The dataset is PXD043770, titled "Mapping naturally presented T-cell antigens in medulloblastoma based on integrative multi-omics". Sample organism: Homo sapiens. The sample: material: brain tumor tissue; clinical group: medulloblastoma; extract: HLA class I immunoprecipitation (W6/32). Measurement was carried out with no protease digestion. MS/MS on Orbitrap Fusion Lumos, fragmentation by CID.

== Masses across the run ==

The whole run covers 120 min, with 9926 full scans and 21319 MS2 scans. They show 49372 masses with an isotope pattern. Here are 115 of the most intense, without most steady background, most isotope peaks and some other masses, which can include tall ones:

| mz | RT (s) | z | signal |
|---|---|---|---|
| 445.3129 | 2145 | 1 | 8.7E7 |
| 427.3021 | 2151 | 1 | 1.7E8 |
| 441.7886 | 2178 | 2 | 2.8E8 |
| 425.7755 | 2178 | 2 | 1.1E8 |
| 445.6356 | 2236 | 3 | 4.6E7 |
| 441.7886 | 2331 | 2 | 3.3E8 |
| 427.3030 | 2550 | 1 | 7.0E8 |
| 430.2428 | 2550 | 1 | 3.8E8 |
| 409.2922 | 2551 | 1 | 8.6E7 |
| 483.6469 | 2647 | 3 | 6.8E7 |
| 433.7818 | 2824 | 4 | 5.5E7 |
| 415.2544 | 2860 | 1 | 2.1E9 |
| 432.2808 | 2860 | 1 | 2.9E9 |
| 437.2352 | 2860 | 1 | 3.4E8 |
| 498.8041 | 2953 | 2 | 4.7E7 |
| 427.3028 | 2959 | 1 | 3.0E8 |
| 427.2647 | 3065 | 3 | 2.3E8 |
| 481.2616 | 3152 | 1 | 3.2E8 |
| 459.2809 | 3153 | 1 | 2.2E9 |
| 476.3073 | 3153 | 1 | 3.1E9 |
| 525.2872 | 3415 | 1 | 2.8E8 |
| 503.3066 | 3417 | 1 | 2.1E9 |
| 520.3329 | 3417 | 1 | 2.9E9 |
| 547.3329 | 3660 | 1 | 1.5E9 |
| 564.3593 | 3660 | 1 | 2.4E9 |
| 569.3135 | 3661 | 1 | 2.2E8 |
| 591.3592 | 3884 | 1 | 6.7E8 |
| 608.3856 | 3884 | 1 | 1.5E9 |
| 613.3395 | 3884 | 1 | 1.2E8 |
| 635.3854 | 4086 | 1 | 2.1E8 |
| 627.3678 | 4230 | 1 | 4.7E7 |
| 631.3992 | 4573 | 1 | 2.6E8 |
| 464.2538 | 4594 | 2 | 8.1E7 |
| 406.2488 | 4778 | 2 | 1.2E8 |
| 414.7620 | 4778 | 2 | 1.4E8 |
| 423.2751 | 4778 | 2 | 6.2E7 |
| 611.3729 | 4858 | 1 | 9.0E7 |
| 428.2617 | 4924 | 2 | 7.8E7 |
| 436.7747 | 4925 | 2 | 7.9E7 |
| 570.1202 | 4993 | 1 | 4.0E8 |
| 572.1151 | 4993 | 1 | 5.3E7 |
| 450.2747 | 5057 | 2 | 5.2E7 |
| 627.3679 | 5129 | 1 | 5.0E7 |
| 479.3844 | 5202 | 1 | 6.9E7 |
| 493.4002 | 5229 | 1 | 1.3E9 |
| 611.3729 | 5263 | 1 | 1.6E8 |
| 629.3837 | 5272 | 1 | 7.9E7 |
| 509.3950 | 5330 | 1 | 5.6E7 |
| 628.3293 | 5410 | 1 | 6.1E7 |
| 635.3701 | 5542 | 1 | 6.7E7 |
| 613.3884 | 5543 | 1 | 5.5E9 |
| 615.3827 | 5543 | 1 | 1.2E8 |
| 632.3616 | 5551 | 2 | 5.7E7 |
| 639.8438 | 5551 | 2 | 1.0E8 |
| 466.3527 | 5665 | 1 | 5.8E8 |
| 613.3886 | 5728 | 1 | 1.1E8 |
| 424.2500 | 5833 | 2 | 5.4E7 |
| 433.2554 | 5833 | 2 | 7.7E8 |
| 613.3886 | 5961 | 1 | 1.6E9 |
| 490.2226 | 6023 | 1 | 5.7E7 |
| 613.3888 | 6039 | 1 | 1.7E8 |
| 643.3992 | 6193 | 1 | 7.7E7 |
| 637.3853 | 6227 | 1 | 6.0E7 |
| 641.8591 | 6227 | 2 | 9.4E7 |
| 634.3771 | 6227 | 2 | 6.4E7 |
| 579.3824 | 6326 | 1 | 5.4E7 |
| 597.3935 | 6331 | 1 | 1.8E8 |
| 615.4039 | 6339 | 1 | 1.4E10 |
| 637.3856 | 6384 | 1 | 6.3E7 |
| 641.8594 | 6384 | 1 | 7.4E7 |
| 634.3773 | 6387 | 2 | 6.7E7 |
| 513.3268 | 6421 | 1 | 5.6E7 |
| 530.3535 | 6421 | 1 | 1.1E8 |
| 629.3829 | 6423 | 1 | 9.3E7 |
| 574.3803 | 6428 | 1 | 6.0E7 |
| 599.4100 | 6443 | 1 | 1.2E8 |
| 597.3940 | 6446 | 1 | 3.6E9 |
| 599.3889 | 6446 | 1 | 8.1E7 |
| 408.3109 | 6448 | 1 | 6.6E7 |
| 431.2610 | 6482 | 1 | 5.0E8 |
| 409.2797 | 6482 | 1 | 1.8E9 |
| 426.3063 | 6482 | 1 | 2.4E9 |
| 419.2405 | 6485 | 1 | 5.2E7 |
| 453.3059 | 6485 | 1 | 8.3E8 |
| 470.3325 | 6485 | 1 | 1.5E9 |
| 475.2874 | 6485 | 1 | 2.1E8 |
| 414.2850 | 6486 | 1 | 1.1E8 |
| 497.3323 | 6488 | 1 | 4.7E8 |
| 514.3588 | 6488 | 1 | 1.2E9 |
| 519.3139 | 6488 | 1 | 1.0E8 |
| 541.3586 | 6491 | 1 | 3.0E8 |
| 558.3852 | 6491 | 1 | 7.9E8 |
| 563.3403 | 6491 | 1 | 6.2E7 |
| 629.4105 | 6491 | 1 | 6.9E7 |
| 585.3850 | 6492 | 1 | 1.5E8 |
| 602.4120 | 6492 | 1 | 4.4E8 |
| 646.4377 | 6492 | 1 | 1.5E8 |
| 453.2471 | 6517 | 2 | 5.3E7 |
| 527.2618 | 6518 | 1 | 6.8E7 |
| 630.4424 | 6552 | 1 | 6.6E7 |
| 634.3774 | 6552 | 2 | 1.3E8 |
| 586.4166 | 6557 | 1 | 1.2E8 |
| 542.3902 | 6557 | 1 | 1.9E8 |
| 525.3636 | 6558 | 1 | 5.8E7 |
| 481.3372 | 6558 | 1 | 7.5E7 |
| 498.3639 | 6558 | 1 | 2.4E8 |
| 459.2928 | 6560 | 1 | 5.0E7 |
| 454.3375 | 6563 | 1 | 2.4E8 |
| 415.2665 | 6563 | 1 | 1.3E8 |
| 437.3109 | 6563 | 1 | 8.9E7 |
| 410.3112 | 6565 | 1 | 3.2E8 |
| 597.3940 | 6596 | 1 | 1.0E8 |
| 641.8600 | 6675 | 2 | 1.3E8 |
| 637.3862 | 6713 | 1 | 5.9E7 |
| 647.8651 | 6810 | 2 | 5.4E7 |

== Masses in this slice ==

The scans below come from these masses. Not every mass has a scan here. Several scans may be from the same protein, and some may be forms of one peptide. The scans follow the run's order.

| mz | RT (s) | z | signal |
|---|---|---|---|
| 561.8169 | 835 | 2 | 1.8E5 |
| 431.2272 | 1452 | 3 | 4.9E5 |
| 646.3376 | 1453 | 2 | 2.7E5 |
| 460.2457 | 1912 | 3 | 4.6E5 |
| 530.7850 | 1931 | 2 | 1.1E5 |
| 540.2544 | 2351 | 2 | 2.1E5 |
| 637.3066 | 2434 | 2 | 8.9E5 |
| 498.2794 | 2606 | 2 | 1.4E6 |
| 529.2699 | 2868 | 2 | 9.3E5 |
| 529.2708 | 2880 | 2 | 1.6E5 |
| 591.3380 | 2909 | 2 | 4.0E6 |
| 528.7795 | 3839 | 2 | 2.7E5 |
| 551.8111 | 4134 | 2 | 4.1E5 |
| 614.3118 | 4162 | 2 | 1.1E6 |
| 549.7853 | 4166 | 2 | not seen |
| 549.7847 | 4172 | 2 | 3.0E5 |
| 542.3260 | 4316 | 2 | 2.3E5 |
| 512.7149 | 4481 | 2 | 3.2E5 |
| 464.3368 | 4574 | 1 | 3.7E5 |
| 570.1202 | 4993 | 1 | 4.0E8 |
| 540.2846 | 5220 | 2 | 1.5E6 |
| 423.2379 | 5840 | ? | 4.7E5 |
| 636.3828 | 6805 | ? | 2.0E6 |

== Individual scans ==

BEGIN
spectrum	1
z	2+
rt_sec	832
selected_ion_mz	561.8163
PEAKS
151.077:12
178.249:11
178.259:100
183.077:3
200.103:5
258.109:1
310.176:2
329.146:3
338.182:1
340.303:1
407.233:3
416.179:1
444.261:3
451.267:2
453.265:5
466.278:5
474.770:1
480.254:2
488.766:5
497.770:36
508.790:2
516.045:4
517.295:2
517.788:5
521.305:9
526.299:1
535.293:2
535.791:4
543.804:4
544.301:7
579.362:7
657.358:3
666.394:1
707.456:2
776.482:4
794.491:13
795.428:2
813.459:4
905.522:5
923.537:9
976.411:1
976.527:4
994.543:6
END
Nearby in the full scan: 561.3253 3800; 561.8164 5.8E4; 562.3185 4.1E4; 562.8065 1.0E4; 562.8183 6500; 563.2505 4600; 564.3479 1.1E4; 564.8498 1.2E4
Candidate: AQESKIRYK [99%]
Peak identities:
- b2-NH3, 183.077
- b2, 200.103
- y2, 310.176
- b3, 329.146
- b7++, 407.233
- b4, 416.179
- y7-H2O++, 453.265
- y3, 466.278
- b8-NH3++, 480.254
- b8++, 488.766
- y8-H2O++, 517.295
- y8-NH3++, 517.788
- y8++, 526.299
- y4, 579.362
- b6, 657.358
- y5, 707.456
- y6-H2O, 776.482
- y6, 794.491
- b7, 813.459
- y7-H2O, 905.522
- y7, 923.537
- b8, 976.527

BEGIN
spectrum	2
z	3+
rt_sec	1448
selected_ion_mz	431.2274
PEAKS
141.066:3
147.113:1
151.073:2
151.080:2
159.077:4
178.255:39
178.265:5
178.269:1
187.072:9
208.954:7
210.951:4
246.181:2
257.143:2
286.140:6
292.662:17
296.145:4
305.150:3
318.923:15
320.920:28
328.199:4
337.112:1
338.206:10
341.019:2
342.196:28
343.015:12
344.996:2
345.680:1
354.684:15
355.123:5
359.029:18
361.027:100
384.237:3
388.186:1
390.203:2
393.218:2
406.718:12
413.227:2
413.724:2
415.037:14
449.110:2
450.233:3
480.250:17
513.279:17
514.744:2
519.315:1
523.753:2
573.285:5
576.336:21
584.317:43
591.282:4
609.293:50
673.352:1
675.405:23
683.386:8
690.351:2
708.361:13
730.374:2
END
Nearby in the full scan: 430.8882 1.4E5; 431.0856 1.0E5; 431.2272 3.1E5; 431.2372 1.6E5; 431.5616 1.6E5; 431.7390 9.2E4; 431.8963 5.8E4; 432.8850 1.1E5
Candidate: RVQEAVESM[Oxidation]VK [99%]
Peak identities:
- y1, 147.113
- y2, 246.181
- b4++, 257.143
- b5++, 292.662
- y5-H2O++, 296.145
- y5++, 305.150
- b6++, 342.196
- y6-H2O++, 345.680
- y6++, 354.684
- b3, 384.237
- y7++, 390.203
- y3, 393.218
- b7++, 406.718
- b8++, 450.233
- y4, 480.250
- b4, 513.279
- b9-H2O++, 514.744
- b9++, 523.753
- b10++, 573.285
- b5, 584.317
- y5-H2O, 591.282
- y5, 609.293
- b6, 683.386
- y6-H2O, 690.351
- y6, 708.361
Probably mixed in: GEVGKTTGI [z=2] - b2 187.072, b3 286.140, y5 519.315, y6 576.336, b7 673.352, y7 675.405, b8 730.374

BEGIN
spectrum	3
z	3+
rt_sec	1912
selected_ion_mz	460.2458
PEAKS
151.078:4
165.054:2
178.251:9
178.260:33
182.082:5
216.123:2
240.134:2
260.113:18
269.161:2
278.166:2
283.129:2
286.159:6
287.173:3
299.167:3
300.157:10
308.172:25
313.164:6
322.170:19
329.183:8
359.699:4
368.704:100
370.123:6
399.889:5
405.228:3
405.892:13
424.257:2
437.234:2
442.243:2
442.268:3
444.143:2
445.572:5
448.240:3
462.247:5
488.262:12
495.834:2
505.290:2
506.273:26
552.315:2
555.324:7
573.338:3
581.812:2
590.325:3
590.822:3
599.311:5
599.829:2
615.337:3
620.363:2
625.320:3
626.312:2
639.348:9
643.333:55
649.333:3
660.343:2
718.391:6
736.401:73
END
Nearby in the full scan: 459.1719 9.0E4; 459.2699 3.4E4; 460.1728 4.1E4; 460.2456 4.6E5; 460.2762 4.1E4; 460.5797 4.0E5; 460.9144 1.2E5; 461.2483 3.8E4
Candidate: RTFTHPSRLTY [99%]
Peak identities:
- y1, 182.082
- y2, 283.129
- b5-H2O++, 313.164
- b5++, 322.170
- y6-H2O++, 359.699
- y6++, 368.704
- b3, 405.228
- y7++, 437.234
- b4-H2O, 488.262
- b4, 506.273
- y4, 552.315
- int. PSRLT, 555.324
- b10-H2O++, 590.325
- b10-NH3++, 590.822
- a5, 615.337
- b5-H2O, 625.320
- b5-NH3, 626.312
- y5, 639.348
- b5, 643.333
- y6-H2O, 718.391
- y6, 736.401

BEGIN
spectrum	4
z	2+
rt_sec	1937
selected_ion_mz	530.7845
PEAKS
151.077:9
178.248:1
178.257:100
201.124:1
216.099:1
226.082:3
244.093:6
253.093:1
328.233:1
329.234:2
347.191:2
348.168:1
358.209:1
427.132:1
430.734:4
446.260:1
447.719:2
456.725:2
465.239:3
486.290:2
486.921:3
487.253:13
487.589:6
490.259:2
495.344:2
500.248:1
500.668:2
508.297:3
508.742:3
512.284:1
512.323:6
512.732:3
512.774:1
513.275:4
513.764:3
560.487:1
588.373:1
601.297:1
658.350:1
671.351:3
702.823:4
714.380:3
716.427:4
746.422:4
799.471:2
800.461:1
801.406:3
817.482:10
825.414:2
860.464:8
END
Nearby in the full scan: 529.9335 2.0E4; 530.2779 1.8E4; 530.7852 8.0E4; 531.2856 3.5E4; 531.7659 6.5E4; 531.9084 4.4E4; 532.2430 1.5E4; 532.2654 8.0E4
Candidate: NETQKISQL [98%]
Peak identities:
- a2, 216.099
- b2-H2O, 226.082
- b2, 244.093
- y3, 347.191
- b8-NH3++, 456.725
- b8++, 465.239
- y5, 588.373
- b5, 601.297
- b6, 714.380
- y6, 716.427
- y7-H2O, 799.471
- y7-NH3, 800.461
- b7, 801.406
- y7, 817.482

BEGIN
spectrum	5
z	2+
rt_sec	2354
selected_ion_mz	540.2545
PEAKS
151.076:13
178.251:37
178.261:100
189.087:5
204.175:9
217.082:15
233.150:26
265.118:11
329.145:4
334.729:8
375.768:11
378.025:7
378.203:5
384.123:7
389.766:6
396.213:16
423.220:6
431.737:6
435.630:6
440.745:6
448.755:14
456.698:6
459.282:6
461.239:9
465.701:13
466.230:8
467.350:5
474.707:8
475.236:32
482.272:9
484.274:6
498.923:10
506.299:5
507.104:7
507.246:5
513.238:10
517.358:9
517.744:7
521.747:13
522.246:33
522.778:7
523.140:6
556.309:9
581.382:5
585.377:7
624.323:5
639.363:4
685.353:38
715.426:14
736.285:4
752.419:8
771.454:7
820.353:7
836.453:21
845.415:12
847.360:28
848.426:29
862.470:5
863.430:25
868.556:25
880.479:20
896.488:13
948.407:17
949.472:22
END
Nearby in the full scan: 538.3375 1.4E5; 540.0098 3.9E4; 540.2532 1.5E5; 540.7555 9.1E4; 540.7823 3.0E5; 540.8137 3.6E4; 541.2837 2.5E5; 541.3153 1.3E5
Candidate: SESSTHFATL [90%]
Peak identities:
- a2, 189.087
- b2, 217.082
- y2, 233.150
- b9-H2O++, 465.701
- b9++, 474.707
- y8-H2O, 845.415
- b8, 847.360
- y8, 863.430
- b9, 948.407
Probably mixed in: AEQKVEYTL [z=2] - b3 329.145, y3 396.213, b5 556.309, y5 624.323, b6 685.353, y6 752.419, y7 880.479

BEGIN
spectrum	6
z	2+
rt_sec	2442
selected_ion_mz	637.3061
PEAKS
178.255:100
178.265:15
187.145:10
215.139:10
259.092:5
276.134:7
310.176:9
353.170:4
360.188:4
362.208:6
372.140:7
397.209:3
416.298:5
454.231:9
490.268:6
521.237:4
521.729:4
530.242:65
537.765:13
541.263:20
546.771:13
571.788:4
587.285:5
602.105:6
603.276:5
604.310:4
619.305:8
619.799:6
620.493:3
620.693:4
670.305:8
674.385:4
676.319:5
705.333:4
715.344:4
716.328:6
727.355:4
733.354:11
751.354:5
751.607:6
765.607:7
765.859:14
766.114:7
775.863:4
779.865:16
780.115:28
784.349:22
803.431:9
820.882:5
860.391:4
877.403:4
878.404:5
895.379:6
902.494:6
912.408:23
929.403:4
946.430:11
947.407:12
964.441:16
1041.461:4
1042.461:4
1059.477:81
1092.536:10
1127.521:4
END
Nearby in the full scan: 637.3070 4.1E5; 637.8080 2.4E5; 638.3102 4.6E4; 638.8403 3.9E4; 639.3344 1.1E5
Candidate: TLFQNESGSKY [99%]
Peak identities:
- a2, 187.145
- b2, 215.139
- int. FQ, 276.134
- y2, 310.176
- int. SGSK, 360.188
- b3, 362.208
- y3, 397.209
- y4, 454.231
- b4, 490.268
- y9-H2O++, 521.237
- y9-NH3++, 521.729
- y9++, 530.242
- b10-H2O++, 537.765
- y5, 541.263
- b10++, 546.771
- b5-NH3, 587.285
- b5, 604.310
- y6, 670.305
- b6-H2O, 715.344
- b6-NH3, 716.328
- b6, 733.354
- y7, 784.349
- b8, 877.403
- y8-NH3, 895.379
- y8, 912.408
- b9-H2O, 946.430
- b9-NH3, 947.407
- b9, 964.441
- y9-H2O, 1041.461
- y9-H2O iso1, 1042.461
- y9, 1059.477
- b10, 1092.536

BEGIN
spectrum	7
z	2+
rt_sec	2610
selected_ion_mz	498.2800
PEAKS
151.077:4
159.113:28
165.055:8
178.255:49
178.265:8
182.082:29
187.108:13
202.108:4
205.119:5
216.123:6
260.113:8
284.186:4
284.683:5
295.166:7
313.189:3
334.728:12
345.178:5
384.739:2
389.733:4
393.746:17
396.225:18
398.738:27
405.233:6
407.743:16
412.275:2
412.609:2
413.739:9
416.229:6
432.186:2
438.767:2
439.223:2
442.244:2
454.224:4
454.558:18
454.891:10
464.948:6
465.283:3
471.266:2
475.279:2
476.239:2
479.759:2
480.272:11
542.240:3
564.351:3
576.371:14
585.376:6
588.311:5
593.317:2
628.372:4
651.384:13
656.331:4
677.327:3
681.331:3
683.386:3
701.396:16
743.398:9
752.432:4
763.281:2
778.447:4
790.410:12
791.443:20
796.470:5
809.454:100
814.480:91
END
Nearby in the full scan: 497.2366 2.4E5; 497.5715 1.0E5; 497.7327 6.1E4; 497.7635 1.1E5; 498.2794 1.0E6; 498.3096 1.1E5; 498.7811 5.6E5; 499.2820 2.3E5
Candidate: SVGTSRLLY [99%]
Peak identities:
- a2, 159.113
- y1, 182.082
- b2, 187.108
- y2, 295.166
- b4, 345.178
- y7-H2O++, 396.225
- b8-H2O++, 398.738
- y7++, 405.233
- b8++, 407.743
- y4, 564.351
- b6, 588.311
- y5, 651.384
- b7-H2O, 683.386
- b7, 701.396
- y6, 752.432
- y7-H2O, 791.443
- b8-H2O, 796.470
- y7, 809.454
- b8, 814.480

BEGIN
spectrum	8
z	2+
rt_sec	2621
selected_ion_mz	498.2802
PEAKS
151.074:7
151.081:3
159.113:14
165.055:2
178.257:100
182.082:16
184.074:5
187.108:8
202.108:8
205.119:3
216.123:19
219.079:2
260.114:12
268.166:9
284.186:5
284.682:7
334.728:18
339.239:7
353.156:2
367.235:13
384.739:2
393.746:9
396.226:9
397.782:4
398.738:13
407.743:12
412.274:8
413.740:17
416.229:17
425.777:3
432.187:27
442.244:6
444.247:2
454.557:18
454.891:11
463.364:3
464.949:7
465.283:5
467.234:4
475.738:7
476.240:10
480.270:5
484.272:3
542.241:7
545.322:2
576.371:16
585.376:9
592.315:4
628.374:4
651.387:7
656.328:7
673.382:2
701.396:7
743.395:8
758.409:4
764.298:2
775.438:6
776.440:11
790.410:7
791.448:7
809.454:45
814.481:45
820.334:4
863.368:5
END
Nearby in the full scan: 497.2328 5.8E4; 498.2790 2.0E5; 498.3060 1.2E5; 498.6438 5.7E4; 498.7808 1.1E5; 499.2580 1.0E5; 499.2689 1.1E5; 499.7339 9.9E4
The same precursor as scan 7 and at about the same time. Shared peaks include scan 7's b2, b7, b8, b8++, y1, y5 and y7.
Candidate: SVGTSRLLY [98%]
Peak identities:
- a2, 159.113
- y1, 182.082
- b2, 187.108
- y7-H2O++, 396.226
- b8-H2O++, 398.738
- b8++, 407.743
- y5, 651.387
- b7, 701.396
- y7-H2O, 791.448
- y7, 809.454
- b8, 814.481

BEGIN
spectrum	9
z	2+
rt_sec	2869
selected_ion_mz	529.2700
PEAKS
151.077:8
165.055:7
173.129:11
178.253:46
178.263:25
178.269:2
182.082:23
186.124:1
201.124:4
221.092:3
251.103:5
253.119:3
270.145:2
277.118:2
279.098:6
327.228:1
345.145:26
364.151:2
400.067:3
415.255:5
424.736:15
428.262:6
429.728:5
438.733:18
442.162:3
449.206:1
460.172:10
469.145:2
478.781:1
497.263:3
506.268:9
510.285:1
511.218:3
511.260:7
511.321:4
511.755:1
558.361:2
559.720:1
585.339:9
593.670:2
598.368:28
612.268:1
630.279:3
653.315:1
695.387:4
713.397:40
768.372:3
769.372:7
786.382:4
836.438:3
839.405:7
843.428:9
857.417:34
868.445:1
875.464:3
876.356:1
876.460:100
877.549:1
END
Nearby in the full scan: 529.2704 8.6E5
Candidate: SLARGLDYY [99%]
Peak identities:
- a2, 173.129
- y1, 182.082
- b2, 201.124
- int. DY-CO, 251.103
- int. DY, 279.098
- y2, 345.145
- b4, 428.262
- b8-H2O++, 429.728
- b8++, 438.733
- y3-H2O, 442.162
- int. GLDY, 449.206
- y3, 460.172
- b6, 598.368
- y5-H2O, 612.268
- y5, 630.279
- b7-H2O, 695.387
- b7, 713.397
- y6-H2O, 768.372
- y6, 786.382
- y7-H2O, 839.405
- y7, 857.417
- b8, 876.460

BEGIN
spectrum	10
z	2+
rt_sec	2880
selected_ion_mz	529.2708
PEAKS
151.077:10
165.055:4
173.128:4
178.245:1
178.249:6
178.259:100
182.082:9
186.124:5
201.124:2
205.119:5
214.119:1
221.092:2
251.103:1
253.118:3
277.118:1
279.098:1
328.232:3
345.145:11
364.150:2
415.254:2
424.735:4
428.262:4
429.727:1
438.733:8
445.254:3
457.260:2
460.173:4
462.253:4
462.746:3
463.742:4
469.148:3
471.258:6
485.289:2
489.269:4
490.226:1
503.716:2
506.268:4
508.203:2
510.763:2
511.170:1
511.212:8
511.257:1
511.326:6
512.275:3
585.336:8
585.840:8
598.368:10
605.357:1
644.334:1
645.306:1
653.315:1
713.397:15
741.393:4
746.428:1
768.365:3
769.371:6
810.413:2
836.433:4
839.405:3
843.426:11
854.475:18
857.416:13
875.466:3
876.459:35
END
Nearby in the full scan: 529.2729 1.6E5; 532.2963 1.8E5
The same precursor as scan 9 and at about the same time. Shared peaks include that scan's b6, b7, b8, b8++, y1, y2, y3 and y7.
Candidate: SLARGLDYY [99%]
Peak identities:
- a2, 173.128
- y1, 182.082
- b2, 201.124
- y2, 345.145
- b4, 428.262
- b8-H2O++, 429.727
- b8++, 438.733
- y3, 460.173
- b5, 485.289
- b6, 598.368
- b7, 713.397
- y6-H2O, 768.365
- y7-H2O, 839.405
- y7, 857.416
- b8, 876.459

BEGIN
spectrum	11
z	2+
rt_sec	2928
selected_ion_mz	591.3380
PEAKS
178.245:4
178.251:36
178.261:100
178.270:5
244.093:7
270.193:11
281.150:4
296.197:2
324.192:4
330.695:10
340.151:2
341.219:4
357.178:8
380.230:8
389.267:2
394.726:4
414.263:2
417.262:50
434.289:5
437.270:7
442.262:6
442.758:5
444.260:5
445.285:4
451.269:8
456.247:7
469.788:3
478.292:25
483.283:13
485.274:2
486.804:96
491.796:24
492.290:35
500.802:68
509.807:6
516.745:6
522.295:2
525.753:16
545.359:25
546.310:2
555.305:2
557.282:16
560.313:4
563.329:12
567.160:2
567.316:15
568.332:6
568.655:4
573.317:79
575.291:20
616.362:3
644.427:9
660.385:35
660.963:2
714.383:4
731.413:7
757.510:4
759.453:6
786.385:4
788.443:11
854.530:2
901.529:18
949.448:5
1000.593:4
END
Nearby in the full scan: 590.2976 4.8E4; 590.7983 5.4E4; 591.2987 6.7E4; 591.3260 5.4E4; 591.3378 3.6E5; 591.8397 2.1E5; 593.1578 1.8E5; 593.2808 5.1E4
Candidate: RLFKDQLVY [99%]
Peak identities:
- b2, 270.193
- y2, 281.150
- b5++, 330.695
- int. QLV, 341.219
- int. DQL, 357.178
- a3, 389.267
- b6++, 394.726
- b3, 417.262
- b7-H2O++, 442.262
- b7-NH3++, 442.758
- b7++, 451.269
- int. DQLV, 456.247
- int. KDQL, 485.274
- b8-H2O++, 491.796
- b8-NH3++, 492.290
- b8++, 500.802
- y4, 522.295
- b4, 545.359
- b5, 660.385
- b6, 788.443
- b7, 901.529
- b8, 1000.593

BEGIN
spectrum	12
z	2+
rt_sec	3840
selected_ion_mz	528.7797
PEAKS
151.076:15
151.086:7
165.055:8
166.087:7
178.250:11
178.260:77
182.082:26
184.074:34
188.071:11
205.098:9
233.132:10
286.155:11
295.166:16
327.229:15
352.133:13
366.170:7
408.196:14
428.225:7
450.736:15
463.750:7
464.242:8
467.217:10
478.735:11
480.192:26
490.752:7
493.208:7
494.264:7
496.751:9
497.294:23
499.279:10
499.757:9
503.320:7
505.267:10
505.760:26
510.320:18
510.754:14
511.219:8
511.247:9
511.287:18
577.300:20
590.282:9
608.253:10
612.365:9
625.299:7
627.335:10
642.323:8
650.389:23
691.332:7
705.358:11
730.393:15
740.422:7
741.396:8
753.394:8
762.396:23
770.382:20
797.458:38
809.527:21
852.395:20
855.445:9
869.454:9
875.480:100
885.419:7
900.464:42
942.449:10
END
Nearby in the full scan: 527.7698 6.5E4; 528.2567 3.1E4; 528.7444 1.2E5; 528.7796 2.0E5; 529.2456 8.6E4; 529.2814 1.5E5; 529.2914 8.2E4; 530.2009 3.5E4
Candidate: GVFKSGWLY [99%]
Peak identities:
- y1, 182.082
- b3-H2O, 286.155
- y2, 295.166
- y7++, 450.736
- y5, 625.299
- y6, 753.394
- b7, 762.396
- b8, 875.480
- y7, 900.464
Probably mixed in: LSTFQQM[Oxidation]W [z=2] - y1 205.098, y2 352.133, y3 480.192, b5 577.300, y4 608.253, b6 705.358, b7 852.395

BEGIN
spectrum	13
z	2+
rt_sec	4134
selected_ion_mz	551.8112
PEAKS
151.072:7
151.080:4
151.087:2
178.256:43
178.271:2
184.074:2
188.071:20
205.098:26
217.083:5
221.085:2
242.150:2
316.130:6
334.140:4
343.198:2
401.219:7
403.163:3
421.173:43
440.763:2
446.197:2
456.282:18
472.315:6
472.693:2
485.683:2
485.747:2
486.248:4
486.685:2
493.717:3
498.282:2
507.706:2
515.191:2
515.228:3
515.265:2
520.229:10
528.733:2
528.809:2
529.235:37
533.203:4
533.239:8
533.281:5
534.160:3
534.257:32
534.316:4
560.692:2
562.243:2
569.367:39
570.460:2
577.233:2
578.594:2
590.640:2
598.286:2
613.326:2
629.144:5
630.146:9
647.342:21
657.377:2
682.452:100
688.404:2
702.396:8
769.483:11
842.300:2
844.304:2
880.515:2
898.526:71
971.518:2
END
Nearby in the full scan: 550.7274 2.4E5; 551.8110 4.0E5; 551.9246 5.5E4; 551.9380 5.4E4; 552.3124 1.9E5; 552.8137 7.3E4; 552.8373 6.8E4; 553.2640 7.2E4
Candidate: KVDIIISEW [99%]
Peak identities:
- y1, 205.098
- int. SE, 217.083
- y2-H2O, 316.130
- y2, 334.140
- b3, 343.198
- y3-H2O, 403.163
- y3, 421.173
- b8-H2O++, 440.763
- b4, 456.282
- y4, 534.257
- b5, 569.367
- y5, 647.342
- b6, 682.452
- b7, 769.483
- b8-H2O, 880.515
- b8, 898.526

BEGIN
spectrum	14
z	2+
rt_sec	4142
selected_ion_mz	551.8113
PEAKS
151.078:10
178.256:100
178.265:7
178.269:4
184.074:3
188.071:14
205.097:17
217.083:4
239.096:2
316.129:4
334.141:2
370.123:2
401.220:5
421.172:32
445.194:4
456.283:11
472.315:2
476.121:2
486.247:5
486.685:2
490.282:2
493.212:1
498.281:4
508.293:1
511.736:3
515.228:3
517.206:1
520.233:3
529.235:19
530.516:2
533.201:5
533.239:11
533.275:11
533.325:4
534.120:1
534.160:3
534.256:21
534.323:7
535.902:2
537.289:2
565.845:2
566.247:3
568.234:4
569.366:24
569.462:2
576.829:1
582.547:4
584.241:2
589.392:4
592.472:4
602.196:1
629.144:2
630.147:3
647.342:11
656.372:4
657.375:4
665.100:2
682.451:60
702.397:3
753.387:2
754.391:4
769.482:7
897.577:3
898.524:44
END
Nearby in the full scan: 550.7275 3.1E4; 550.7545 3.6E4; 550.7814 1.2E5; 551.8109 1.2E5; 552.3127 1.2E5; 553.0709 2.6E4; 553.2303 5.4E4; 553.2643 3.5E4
The same precursor as scan 13 and at about the same time. Recurring here: scan 13's b6, b7, b8, y1, y2, y3, y4 and y5.
Candidate: KVDIIISEW [99%]
Peak identities:
- y1, 205.097
- int. SE, 217.083
- y2-H2O, 316.129
- y2, 334.141
- y3, 421.172
- b4, 456.283
- y4, 534.256
- b5, 569.366
- y5, 647.342
- b6, 682.451
- b7, 769.482
- b8, 898.524

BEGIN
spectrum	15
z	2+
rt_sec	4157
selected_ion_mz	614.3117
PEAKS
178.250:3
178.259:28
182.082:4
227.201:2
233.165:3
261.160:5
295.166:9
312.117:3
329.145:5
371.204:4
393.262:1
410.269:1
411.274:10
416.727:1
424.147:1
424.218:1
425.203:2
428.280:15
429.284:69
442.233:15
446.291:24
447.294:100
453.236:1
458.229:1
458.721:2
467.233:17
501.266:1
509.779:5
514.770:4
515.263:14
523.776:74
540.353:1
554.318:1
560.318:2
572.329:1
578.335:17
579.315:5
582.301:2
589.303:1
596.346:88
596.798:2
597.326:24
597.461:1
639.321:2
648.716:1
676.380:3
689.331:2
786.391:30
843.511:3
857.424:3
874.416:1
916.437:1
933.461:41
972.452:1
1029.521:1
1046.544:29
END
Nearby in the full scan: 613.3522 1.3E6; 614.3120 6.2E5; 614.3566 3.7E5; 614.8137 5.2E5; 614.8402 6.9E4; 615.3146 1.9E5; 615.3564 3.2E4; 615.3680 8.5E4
Candidate: RVDPNGFFLY [99%]
Peak identities:
- y1, 182.082
- y2, 295.166
- b3, 371.204
- y3, 442.233
- b8-H2O++, 458.229
- b8-NH3++, 458.721
- b8++, 467.233
- b9-H2O++, 514.770
- b9-NH3++, 515.263
- b9++, 523.776
- b5, 582.301
- y4, 589.303
- b6, 639.321
- b7, 786.391
- y7, 857.424
- b8-NH3, 916.437
- b8, 933.461
- y8, 972.452
- b9-NH3, 1029.521
- b9, 1046.544

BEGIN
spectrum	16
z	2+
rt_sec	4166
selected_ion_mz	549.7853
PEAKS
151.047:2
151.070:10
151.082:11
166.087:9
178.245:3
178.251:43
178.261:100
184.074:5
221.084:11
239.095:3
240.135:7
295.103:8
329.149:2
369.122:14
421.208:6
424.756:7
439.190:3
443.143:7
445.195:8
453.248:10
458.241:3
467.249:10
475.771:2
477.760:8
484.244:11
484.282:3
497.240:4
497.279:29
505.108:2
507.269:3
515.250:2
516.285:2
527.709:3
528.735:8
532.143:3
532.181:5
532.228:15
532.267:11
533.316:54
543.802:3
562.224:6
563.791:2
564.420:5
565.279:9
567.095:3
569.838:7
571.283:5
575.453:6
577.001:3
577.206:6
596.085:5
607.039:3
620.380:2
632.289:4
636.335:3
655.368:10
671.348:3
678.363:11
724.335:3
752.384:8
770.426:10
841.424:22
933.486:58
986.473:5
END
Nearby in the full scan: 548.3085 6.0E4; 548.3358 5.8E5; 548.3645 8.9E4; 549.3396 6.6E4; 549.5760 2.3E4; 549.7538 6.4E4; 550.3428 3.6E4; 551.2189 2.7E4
Candidate: GSIYIHVYF [99%]
Peak identities:
- y1, 166.087
- b3-H2O, 240.135
- y2, 329.149
- b4, 421.208
- b8-H2O++, 458.241
- b8++, 467.249
- y7++, 477.760
- b5-H2O, 516.285
- y4, 565.279
- b6, 671.348
- y5, 678.363
- b7, 770.426
- y6, 841.424
- b8, 933.486

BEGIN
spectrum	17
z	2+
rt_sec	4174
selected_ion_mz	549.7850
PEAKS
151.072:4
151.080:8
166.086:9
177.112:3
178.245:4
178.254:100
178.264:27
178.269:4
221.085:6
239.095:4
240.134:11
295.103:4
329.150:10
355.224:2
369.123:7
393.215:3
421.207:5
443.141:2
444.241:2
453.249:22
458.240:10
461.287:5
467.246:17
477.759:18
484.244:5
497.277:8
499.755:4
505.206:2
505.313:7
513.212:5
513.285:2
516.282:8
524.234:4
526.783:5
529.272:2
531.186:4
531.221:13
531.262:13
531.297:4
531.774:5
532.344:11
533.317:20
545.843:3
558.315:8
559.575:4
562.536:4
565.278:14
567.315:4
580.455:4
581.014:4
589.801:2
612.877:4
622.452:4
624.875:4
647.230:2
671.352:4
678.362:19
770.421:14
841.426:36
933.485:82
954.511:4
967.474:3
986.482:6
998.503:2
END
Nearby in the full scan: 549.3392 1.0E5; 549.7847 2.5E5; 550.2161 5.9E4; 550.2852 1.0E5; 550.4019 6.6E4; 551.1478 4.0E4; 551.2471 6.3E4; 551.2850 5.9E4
The same precursor as scan 16 and at about the same time. Recurring here: that scan's b8, b8++, y1, y2, y4, y5, y6 and y7++.
Candidate: GSIYIHVYF [99%]
Peak identities:
- y1, 166.086
- b3-H2O, 240.134
- y2, 329.150
- a4, 393.215
- b4, 421.207
- b8-H2O++, 458.240
- b8++, 467.246
- y7++, 477.759
- int. YIHV, 513.285
- b5-H2O, 516.282
- y4, 565.278
- b6, 671.352
- y5, 678.362
- b7, 770.421
- y6, 841.426
- b8, 933.485
- y7, 954.511

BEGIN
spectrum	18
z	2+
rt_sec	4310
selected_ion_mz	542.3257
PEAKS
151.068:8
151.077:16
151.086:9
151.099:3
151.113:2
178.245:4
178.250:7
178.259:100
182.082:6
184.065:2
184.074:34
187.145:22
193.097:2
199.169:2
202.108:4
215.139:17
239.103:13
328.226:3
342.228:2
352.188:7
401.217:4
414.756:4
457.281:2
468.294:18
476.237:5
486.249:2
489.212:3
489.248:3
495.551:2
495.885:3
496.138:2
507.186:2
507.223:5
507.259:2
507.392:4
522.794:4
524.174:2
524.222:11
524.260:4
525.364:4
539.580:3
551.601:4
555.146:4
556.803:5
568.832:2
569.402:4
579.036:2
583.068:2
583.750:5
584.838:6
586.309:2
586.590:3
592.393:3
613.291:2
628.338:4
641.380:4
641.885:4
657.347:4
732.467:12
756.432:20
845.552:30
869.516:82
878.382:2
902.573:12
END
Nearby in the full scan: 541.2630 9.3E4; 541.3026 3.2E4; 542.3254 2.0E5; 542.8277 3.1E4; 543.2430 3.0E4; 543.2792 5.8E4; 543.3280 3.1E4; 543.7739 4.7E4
Candidate: TLIKLYLGY [99%]
Peak identities:
- y1, 182.082
- a2, 187.145
- b2, 215.139
- y2, 239.103
- b3, 328.226
- y3, 352.188
- b5, 569.402
- y5, 628.338
- b6, 732.467
- y6, 756.432
- b7, 845.552
- y7, 869.516
- b8, 902.573

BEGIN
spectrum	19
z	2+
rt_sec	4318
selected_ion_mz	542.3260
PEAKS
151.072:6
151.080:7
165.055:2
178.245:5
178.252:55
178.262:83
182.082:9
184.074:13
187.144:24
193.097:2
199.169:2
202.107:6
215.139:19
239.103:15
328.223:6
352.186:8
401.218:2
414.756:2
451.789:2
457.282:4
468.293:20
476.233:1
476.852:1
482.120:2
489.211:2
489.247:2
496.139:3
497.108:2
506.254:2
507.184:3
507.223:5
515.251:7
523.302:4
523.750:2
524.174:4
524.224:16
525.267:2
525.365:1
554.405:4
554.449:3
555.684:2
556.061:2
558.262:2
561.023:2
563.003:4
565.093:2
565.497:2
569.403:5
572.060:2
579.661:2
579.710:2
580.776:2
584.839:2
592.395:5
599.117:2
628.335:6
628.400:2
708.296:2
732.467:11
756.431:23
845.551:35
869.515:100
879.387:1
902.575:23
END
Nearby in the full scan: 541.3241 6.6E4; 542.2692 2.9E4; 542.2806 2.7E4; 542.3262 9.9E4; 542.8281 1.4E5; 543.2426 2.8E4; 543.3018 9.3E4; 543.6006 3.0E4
Same precursor as scan 18 and at about the same time. Recurring here: scan 18's b7, b8, y1, y2, y3, y5, y6 and y7.
Candidate: TLIKLYLGY [99%]
Peak identities:
- y1, 182.082
- a2, 187.144
- b2, 215.139
- y2, 239.103
- b3, 328.223
- y3, 352.186
- b8++, 451.789
- y4, 515.251
- b5, 569.403
- y5, 628.335
- b6, 732.467
- y6, 756.431
- b7, 845.551
- y7, 869.515
- b8, 902.575

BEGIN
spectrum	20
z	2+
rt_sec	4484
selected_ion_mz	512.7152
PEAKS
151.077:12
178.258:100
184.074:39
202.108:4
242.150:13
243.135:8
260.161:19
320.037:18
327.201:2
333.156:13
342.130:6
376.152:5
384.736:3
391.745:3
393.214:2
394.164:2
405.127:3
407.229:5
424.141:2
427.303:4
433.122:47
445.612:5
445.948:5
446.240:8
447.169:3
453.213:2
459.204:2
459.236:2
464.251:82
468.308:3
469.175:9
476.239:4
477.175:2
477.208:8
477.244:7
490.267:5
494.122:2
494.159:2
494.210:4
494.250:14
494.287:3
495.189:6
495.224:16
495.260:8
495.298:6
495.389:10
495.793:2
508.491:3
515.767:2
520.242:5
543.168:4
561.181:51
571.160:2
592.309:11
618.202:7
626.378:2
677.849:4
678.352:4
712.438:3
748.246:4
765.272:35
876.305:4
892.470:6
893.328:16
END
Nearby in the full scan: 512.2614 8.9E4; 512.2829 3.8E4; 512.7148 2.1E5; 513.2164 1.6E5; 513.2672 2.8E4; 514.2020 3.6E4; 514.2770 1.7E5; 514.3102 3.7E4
Candidate: CQCEPGFQL [95%]
Peak identities:
- y2-H2O, 242.150
- y2-NH3, 243.135
- y2, 260.161
- int. GFQ, 333.156
- y3, 407.229
- y4-H2O, 446.240
- y4, 464.251
- b5-H2O, 543.168
- b5, 561.181
- b6, 618.202
- b7-NH3, 748.246
- b7, 765.272
- b8-NH3, 876.305
- b8, 893.328

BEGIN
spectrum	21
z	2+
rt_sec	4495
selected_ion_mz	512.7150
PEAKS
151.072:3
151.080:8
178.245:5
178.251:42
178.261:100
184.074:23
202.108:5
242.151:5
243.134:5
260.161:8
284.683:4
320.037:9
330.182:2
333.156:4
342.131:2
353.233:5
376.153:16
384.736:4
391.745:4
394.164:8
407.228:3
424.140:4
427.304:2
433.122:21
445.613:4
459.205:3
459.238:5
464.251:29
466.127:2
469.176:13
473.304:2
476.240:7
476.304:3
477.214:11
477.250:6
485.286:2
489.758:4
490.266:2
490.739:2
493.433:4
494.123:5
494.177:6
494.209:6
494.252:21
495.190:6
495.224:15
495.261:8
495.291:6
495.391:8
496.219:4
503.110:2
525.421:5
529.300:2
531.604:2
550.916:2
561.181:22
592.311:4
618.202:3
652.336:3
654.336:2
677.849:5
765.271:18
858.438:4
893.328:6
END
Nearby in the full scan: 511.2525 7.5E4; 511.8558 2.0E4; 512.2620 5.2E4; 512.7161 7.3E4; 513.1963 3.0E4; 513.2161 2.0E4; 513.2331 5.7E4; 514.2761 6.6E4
Same precursor as scan 20 and at about the same time. The peaks in common include scan 20's b5, b6, b7, b8, y2, y3 and y4.
Candidate: CQCEPGFQL [98%]
Peak identities:
- y2-H2O, 242.151
- y2-NH3, 243.134
- y2, 260.161
- y3, 407.228
- y4, 464.251
- b5, 561.181
- b6, 618.202
- b7, 765.271
- b8, 893.328

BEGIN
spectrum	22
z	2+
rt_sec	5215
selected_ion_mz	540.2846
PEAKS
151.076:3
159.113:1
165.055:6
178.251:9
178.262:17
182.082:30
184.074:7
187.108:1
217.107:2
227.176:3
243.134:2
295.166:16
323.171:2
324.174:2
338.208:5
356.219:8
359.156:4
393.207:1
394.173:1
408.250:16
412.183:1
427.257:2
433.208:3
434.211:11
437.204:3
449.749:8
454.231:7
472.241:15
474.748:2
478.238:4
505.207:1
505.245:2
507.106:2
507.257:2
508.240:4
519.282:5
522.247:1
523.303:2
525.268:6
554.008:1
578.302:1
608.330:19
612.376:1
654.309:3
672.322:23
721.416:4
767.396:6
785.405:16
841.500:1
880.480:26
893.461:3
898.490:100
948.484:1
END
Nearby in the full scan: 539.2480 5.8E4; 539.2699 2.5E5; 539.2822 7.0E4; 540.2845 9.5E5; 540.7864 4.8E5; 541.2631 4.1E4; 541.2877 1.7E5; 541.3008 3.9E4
Candidate: SVGDLAELLY [99%]
Peak identities:
- a2, 159.113
- y1, 182.082
- b2, 187.108
- int. LL, 227.176
- int. EL, 243.134
- y2, 295.166
- int. ELL-H2O, 338.208
- int. ELL, 356.219
- b4, 359.156
- y3, 408.250
- int. LAEL, 427.257
- b5-H2O, 454.231
- b5, 472.241
- y4-H2O, 519.282
- b6-H2O, 525.268
- y5, 608.330
- b7-H2O, 654.309
- b7, 672.322
- y6, 721.416
- b8-H2O, 767.396
- b8, 785.405
- b9-H2O, 880.480
- y8, 893.461
- b9, 898.490

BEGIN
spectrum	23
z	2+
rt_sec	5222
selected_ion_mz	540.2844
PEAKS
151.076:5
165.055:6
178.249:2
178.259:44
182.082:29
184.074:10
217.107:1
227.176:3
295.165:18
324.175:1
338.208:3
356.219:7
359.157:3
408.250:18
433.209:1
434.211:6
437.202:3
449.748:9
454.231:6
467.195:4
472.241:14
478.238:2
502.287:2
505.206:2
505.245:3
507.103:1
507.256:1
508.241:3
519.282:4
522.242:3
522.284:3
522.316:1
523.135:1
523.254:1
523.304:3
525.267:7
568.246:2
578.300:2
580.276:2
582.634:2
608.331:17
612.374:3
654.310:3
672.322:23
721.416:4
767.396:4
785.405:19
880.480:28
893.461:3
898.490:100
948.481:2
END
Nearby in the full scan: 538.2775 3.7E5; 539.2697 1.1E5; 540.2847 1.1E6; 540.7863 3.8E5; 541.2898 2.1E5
Same precursor as scan 22 and at about the same time. Recurring here: scan 22's b8, b9, y1, y2, y3, y5, y6 and y8.
Candidate: SVGDLAELLY [99%]
Peak identities:
- y1, 182.082
- int. LL, 227.176
- y2, 295.165
- int. ELL-H2O, 338.208
- int. ELL, 356.219
- b4, 359.157
- y3, 408.250
- b5-H2O, 454.231
- b5, 472.241
- y4-H2O, 519.282
- b6-H2O, 525.267
- y5, 608.331
- b7-H2O, 654.310
- b7, 672.322
- y6, 721.416
- b8-H2O, 767.396
- b8, 785.405
- b9-H2O, 880.480
- y8, 893.461
- b9, 898.490

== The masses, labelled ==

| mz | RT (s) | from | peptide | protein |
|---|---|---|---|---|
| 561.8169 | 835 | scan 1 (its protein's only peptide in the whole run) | AQESKIRYK | ESYT2 (rests on one peptide) |
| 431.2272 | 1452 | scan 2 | RVQEAVESM[Oxidation]VK | FAM136A |
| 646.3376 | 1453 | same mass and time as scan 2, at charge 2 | RVQEAVESM[Oxidation]VK | FAM136A |
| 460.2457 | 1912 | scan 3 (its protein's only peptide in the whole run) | RTFTHPSRLTY | ZNF398 (rests on one peptide) |
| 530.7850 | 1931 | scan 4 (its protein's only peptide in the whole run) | NETQKISQL | PML (rests on one peptide) |
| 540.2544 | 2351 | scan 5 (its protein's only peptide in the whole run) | SESSTHFATL | KRIT1 (rests on one peptide) |
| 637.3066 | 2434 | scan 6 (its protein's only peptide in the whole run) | TLFQNESGSKY | PRKD3 (rests on one peptide) |
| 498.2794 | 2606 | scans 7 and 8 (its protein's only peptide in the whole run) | SVGTSRLLY | FAM13C (rests on one peptide) |
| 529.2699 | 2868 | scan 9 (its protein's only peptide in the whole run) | SLARGLDYY | HARS1 (or a close relative) (rests on one peptide) |
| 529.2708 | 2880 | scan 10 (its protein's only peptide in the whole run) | SLARGLDYY | HARS1 (or a close relative) (rests on one peptide) |
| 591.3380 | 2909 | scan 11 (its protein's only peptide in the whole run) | RLFKDQLVY | FBXO7 (rests on one peptide) |
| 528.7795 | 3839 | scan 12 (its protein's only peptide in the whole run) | GVFKSGWLY | DOCK10 (rests on one peptide) |
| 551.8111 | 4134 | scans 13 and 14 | KVDIIISEW | PRMT1 (or a close relative) |
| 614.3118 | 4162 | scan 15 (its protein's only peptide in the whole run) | RVDPNGFFLY | PLCB3 (rests on one peptide) |
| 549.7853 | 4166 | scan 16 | GSIYIHVYF | CLPTM1 |
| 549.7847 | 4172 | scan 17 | GSIYIHVYF | CLPTM1 |
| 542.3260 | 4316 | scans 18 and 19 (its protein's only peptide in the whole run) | TLIKLYLGY | CUL1 (rests on one peptide) |
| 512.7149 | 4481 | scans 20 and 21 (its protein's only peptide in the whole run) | CQCEPGFQL | EFEMP2 (rests on one peptide) |
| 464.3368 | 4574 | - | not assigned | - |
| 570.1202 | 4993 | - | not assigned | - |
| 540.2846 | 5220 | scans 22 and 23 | SVGDLAELLY | CFLAR |
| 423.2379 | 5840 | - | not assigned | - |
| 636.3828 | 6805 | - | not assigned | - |